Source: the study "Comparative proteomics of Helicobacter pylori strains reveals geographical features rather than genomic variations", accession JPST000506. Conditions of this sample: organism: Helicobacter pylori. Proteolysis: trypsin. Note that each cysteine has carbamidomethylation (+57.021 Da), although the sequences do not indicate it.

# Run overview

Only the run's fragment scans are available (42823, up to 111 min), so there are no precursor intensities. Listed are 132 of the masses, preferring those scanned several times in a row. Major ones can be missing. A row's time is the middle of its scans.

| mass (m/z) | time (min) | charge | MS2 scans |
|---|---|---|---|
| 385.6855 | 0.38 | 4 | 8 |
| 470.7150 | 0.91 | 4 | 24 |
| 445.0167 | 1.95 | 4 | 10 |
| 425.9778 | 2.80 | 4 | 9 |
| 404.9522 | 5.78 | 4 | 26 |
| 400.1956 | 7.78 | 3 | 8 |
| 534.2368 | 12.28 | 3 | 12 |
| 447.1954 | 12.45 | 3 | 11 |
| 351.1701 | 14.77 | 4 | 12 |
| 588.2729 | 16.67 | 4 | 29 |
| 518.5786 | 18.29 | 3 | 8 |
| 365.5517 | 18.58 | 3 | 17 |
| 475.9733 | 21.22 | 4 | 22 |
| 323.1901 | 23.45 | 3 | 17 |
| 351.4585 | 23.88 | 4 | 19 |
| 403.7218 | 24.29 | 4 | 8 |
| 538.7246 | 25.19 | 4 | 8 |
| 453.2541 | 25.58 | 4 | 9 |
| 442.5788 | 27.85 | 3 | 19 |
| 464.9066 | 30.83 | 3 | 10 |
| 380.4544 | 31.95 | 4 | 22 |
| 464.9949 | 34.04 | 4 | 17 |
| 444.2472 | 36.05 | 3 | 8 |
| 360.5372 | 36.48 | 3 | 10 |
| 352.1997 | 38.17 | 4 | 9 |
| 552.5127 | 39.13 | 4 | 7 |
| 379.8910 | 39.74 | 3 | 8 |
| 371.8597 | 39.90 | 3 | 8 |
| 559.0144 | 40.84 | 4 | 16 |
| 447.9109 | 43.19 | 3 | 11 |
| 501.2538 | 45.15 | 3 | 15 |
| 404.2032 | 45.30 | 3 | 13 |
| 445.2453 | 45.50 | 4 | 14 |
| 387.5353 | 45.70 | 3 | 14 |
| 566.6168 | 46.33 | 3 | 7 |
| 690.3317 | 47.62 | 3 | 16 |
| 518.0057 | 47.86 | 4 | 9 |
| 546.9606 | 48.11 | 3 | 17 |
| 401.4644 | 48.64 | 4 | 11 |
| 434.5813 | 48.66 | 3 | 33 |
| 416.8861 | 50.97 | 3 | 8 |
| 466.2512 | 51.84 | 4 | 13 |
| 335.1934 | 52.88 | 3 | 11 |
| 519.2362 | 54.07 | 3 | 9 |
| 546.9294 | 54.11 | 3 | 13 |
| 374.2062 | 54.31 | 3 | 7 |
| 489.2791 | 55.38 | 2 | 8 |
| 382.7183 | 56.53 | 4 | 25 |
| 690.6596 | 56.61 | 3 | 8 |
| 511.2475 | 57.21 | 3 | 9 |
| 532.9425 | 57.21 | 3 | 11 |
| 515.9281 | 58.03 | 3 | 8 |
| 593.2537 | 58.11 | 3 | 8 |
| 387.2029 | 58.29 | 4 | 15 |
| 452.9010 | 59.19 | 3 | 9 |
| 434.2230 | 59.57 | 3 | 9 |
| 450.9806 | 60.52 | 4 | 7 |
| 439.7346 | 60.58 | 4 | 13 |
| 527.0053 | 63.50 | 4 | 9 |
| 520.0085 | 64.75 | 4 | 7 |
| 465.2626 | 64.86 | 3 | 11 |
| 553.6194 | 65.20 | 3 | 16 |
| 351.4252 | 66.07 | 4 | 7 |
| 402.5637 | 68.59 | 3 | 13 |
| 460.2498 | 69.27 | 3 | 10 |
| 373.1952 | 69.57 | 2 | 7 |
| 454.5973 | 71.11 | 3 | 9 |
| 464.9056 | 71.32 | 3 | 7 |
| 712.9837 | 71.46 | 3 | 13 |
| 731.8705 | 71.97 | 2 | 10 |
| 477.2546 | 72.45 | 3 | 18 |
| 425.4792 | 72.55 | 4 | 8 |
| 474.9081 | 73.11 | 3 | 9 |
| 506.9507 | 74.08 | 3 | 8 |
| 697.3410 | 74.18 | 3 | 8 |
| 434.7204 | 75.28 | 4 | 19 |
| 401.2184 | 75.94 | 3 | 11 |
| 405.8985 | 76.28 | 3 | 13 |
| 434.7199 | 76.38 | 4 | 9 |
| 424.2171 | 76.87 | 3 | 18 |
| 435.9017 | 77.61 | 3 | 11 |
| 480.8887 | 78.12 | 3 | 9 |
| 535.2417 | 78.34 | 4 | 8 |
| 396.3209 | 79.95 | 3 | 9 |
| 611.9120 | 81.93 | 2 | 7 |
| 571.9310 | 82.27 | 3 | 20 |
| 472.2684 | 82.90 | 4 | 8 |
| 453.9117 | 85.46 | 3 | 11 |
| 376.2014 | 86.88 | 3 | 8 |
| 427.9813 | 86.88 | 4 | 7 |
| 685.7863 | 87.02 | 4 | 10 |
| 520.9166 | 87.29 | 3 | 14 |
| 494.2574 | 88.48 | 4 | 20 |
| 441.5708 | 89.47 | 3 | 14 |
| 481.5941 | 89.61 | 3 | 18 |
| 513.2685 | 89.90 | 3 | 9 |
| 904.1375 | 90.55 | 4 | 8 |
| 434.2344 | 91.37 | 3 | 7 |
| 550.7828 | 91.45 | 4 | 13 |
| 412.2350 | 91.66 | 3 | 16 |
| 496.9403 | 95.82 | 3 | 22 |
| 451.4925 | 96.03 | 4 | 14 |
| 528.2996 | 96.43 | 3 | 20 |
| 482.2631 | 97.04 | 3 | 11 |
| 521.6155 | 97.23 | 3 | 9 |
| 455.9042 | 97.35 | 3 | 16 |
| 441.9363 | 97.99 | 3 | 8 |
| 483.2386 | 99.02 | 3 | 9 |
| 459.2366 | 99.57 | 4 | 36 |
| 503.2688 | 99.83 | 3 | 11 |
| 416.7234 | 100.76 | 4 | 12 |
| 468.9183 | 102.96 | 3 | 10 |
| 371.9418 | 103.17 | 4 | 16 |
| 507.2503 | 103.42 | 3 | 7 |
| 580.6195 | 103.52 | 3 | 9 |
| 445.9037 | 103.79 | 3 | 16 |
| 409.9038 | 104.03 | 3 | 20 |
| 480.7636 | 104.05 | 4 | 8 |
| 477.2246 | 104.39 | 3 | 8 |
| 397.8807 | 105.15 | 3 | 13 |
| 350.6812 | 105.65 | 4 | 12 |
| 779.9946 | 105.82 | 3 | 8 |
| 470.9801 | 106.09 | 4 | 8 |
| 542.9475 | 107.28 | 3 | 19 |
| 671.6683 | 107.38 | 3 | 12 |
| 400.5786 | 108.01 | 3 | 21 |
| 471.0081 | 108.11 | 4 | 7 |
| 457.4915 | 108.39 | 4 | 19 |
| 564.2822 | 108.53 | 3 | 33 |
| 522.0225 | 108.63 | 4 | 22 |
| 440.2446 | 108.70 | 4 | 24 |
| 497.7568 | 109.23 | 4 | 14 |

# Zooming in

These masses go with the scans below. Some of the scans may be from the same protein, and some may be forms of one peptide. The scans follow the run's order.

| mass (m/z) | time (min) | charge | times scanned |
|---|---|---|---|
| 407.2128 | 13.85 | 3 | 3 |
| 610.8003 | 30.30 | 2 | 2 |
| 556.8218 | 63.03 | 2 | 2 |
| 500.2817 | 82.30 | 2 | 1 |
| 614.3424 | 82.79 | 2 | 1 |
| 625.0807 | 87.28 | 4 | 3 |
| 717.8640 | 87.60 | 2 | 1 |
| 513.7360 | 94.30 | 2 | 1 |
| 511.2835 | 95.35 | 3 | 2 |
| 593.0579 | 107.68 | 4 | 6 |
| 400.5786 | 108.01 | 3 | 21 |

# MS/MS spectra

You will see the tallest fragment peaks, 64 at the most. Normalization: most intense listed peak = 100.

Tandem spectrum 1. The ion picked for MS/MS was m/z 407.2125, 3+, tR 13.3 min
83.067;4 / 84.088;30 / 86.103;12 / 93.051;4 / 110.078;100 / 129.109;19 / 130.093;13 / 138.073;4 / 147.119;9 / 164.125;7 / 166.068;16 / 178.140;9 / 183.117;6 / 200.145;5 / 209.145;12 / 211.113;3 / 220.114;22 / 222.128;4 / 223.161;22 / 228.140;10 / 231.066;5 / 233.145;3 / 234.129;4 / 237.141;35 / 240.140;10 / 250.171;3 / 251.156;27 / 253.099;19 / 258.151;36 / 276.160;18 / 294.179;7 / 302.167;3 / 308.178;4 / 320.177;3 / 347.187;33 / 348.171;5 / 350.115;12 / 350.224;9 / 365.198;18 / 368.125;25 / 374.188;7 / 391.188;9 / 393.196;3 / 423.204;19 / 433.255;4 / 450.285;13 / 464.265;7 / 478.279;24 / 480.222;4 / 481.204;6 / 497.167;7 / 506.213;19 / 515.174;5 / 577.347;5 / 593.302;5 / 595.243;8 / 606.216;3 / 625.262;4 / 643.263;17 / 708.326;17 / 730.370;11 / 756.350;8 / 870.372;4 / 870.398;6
Call: VHLNLHDDEK 90%
From: Chaperonin GroEL (groEL, P42383)
Ion assignments:
- a2, 209.145
- b2, 237.141
- y2-H2O, 258.151
- y2, 276.160
- b3, 350.224
- y9+++, 374.188
- y3, 391.188
- b4, 464.265
- y4, 506.213
- b5, 577.347
- y5-H2O, 625.262
- y5, 643.263
- y6, 756.350
- y7, 870.398

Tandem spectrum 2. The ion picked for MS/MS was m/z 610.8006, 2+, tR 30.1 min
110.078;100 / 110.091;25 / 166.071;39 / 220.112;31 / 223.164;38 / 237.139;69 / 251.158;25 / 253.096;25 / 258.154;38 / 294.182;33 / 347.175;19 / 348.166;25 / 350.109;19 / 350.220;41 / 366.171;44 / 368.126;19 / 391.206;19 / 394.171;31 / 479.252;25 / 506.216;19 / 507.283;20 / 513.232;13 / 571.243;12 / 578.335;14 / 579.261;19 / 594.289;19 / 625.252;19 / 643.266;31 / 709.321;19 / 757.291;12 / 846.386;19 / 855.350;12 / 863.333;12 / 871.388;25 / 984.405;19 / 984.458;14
Call: VHLN(+0.98)LHDDEK 40%
From: Chaperonin GroEL (groEL, P42383), if the peptide is right
Ion assignments:
- b2, 237.139
- b3, 350.220
- int(HDD), 368.126
- y4, 506.216
- b5, 578.335
- y5-H2O, 625.252
- y5, 643.266
- y7, 871.388
- y8, 984.458

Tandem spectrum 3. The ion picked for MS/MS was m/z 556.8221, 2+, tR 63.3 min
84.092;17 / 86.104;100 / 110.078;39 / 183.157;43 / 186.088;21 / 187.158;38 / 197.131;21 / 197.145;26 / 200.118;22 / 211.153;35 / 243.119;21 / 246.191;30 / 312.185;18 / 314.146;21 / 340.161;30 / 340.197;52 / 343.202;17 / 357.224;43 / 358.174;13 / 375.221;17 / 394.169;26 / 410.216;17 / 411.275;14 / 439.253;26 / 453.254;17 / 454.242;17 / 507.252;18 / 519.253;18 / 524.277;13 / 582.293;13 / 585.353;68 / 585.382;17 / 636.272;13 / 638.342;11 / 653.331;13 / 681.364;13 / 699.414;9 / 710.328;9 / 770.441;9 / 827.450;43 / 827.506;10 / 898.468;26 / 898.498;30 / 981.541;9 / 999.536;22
Call: ITAGANPIEVK 99%
From: Chaperonin GroEL (groEL, P42383)
Ion assignments:
- b2-H2O, 197.131
- int(AGAN), 314.146
- int(GANP), 340.161
- b4, 343.202
- y3, 375.221
- int(PIEV), 439.253
- y5, 585.353
- y6, 699.414
- y7, 770.441
- y8, 827.450
- y9, 898.498
- y10-H2O, 981.541
- y10, 999.536

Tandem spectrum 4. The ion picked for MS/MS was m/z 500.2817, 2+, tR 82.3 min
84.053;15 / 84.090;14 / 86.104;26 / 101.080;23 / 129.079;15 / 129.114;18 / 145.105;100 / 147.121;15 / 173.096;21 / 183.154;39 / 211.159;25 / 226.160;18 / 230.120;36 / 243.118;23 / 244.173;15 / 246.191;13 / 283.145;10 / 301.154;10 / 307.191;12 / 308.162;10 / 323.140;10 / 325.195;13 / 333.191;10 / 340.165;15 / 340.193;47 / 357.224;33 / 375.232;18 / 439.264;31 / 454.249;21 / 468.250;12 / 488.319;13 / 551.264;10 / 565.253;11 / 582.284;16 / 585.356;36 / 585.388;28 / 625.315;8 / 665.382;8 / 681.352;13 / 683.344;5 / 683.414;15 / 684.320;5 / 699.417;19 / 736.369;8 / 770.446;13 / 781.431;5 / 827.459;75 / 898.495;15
Against scan 3, the neutral mass is about 113.08 Da lighter. The peaks in common include scan 3's y5, y6, y7, y8 and y9.
Call: TAGANPIEVK 99%
From: Chaperonin GroEL (groEL, P42383)
Ion assignments:
- b4-H2O, 283.145
- b4, 301.154
- y5, 585.356
- y6, 699.417
- b8-H2O, 736.369
- y7, 770.446
- y8, 827.459
- y9, 898.495

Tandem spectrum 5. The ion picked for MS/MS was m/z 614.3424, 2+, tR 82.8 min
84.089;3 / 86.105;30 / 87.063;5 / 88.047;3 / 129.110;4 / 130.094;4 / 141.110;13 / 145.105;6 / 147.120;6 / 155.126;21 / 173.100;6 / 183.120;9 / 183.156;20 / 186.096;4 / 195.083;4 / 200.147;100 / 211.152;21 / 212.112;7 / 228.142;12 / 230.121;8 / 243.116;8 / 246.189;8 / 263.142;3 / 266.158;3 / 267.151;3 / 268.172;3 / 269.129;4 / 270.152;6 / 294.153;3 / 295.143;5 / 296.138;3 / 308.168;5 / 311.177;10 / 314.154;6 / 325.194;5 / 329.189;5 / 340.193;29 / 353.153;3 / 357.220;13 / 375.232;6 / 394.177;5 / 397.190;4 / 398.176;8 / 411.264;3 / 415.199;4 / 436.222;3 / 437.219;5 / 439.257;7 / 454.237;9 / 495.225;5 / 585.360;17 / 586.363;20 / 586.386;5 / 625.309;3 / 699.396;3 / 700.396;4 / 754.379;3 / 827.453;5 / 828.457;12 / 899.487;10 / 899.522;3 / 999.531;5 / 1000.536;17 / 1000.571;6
Call: NITAGAN(+0.98)PIEVK 85%
From: Chaperonin GroEL (groEL, P42383)
Ion assignments:
- b3-H2O, 311.177
- b3, 329.189
- y3-H2O, 357.220
- y3, 375.232
- y5, 585.360
- b7-H2O, 625.309
- y6, 700.396
- y8, 828.457
- y9, 899.487
- y10, 1000.536

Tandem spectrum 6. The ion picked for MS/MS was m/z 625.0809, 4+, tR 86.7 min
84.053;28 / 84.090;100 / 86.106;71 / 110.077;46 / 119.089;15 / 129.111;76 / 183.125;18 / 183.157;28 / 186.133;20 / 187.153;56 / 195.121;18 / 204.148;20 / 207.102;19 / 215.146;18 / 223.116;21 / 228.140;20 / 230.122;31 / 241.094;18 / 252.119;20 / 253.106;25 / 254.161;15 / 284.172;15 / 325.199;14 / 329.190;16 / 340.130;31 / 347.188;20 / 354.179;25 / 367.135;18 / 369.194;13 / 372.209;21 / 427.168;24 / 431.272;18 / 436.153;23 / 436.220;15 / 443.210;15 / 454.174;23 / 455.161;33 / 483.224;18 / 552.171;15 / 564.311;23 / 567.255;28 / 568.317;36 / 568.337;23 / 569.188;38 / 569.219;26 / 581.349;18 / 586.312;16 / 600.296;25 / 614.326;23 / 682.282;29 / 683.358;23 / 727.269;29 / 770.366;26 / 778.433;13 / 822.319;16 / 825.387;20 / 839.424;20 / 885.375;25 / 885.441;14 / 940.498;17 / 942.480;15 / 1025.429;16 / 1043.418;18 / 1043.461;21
Call: KVGGKEEITQVATISAN(+0.98)SDHNIGK 35%
From: Chaperonin GroEL (groEL, P42383), if the peptide is right
Ion assignments:
- y8++, 443.210
- y5, 568.317
- b6-H2O, 581.349
- y6, 683.358
- y7, 770.366
- y17++, 885.441
- y10, 1043.461

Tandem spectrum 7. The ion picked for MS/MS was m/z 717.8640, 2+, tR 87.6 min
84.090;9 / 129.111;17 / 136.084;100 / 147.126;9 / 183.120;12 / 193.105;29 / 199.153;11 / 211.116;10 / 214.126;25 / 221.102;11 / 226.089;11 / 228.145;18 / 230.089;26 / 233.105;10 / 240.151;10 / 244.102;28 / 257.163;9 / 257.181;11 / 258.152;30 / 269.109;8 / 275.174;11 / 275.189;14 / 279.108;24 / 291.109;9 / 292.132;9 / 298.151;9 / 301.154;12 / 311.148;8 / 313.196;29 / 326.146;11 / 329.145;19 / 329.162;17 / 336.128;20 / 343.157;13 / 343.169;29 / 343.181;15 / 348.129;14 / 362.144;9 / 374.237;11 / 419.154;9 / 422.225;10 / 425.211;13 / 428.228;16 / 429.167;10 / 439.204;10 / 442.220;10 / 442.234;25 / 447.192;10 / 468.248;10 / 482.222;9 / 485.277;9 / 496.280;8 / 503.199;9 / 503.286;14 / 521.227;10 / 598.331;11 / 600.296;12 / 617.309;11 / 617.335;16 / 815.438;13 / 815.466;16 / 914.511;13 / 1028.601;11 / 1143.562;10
Call: AGYDGGVVVNEVQK 90%
From: a variant or close relative of Chaperonin GroEL (groEL, P42383)
Ion assignments:
- y2-H2O, 257.163
- y2-NH3, 258.152
- y2, 275.174
- b3, 292.132
- y3, 374.237
- y4-H2O, 485.277
- b6-H2O, 503.199
- y4, 503.286
- y5-NH3, 600.296
- y5, 617.335
- y7, 815.466
- y10, 1028.601
- b12-NH3, 1143.562

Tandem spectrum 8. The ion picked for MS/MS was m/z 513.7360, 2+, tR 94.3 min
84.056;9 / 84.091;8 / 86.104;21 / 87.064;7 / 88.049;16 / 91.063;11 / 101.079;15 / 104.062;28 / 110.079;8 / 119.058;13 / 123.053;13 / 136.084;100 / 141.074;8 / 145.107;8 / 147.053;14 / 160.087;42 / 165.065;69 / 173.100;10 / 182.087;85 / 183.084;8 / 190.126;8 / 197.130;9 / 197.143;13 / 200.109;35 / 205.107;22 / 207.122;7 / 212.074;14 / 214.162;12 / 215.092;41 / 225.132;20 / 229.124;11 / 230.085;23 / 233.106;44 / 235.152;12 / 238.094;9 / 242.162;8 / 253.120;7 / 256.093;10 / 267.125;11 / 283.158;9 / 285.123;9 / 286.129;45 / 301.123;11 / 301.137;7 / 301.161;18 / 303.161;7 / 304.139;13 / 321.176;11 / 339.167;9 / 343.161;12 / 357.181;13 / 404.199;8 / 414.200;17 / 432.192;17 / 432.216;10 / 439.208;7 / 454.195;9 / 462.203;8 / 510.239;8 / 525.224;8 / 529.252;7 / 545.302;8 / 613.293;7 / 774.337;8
Call: not identified

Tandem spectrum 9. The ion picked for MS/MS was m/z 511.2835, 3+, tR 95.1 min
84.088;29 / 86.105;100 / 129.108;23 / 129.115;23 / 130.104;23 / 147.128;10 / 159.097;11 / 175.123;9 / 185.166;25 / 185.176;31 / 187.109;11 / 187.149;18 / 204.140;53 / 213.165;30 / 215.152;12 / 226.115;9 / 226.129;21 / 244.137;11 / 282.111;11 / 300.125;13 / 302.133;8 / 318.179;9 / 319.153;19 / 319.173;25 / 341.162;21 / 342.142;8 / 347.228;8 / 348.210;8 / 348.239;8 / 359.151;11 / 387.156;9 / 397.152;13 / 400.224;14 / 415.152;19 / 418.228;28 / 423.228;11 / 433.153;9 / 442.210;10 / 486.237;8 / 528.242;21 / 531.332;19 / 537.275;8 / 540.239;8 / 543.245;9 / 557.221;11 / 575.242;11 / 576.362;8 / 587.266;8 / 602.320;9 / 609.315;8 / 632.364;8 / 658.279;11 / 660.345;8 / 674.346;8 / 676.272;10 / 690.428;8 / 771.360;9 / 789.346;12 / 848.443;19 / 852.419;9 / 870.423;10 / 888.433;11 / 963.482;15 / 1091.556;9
Call: IVIDKDN(+0.98)TTIVDGK 85%
From: Chaperonin GroEL (groEL, P42383)
Ion assignments:
- a2, 185.166
- y2-NH3, 187.109
- b2, 213.165
- y3-NH3, 302.133
- y4-H2O, 400.224
- y4, 418.228
- y10-H2O++, 537.275
- y6, 632.364
- y12++, 660.345
- y8, 848.443
- y9, 963.482
- y10, 1091.556

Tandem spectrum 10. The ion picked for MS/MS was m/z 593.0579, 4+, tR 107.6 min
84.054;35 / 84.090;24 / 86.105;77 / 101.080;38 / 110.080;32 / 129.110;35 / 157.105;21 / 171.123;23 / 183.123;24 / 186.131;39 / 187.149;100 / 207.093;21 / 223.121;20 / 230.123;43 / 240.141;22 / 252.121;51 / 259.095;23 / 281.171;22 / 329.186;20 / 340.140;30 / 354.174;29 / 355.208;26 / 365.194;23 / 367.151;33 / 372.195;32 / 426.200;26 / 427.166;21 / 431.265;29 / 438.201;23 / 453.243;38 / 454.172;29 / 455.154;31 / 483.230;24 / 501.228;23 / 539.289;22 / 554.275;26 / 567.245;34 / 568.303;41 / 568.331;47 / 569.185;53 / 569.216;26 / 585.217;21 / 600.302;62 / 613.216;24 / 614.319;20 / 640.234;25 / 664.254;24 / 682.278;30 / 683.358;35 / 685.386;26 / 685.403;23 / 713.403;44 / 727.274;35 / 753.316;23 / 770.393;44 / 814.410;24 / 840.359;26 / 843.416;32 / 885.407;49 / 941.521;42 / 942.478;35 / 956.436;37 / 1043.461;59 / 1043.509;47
Call: VGGKEEITQVATISAN(+0.98)SDHNIGK 85%
From: Chaperonin GroEL (groEL, P42383)
Ion assignments:
- int(TQV), 329.186
- int(HNI), 365.194
- y4, 431.265
- b5-H2O, 453.243
- int(SDHN), 454.172
- int(N(+0.98)SDH), 455.154
- y5, 568.331
- b6, 600.302
- y6, 683.358
- y7, 770.393
- y8, 885.407
- b9, 942.478
- y9, 956.436
- y10, 1043.461

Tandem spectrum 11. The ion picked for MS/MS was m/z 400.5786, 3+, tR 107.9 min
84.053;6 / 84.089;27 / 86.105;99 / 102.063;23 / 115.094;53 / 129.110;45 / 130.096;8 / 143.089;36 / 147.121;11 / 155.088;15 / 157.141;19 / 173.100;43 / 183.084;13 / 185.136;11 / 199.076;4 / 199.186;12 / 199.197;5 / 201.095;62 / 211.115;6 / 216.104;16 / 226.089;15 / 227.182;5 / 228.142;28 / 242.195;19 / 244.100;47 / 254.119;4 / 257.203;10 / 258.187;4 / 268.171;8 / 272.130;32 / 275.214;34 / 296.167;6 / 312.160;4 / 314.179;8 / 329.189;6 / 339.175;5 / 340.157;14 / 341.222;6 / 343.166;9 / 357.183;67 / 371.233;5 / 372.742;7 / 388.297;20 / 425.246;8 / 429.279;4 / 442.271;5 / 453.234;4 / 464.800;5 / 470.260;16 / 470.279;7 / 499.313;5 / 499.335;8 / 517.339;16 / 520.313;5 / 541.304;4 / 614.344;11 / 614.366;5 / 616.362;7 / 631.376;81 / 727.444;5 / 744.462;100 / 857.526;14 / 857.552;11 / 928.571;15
Call: AAEAIINELKK 99%
From: Chaperonin GroEL (groEL, P42383)
Ion assignments:
- b3-H2O, 254.119
- y2-NH3, 258.187
- b3, 272.130
- y2, 275.214
- int(IIN), 341.222
- b4, 343.166
- int(ELK), 371.233
- y6++, 372.742
- y3, 388.297
- y7++, 429.279
- y8++, 464.800
- y4-H2O, 499.335
- y4, 517.339
- y9-H2O++, 520.313
- y5-NH3, 614.344
- y5, 631.376
- y6-NH3, 727.444
- y6, 744.462
- y7, 857.552
- y8, 928.571

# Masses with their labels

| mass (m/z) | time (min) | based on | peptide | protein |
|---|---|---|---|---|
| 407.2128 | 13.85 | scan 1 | VHLNLHDDEK | groEL |
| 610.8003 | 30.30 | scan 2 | VHLN(+0.98)LHDDEK (only a guess) | groEL, if the peptide is right |
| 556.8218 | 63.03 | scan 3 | ITAGANPIEVK | groEL |
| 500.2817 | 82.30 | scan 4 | TAGANPIEVK | groEL |
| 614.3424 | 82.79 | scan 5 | NITAGAN(+0.98)PIEVK | groEL |
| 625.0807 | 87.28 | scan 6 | KVGGKEEITQVATISAN(+0.98)SDHNIGK (only a guess) | groEL, if the peptide is right |
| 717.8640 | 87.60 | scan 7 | AGYDGGVVVNEVQK | a variant or close relative of groEL |
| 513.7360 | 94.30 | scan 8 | unknown | - |
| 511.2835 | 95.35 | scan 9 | IVIDKDN(+0.98)TTIVDGK | groEL |
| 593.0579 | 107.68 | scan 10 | VGGKEEITQVATISAN(+0.98)SDHNIGK | groEL |
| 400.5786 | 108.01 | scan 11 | AAEAIINELKK | groEL |

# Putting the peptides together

- Scans 1, 3, 4, 5, 7, 9, 10 and 11: 8 peptides of Chaperonin GroEL (groEL, P42383) or of its close relatives. Scans 2 and 6 may belong here too.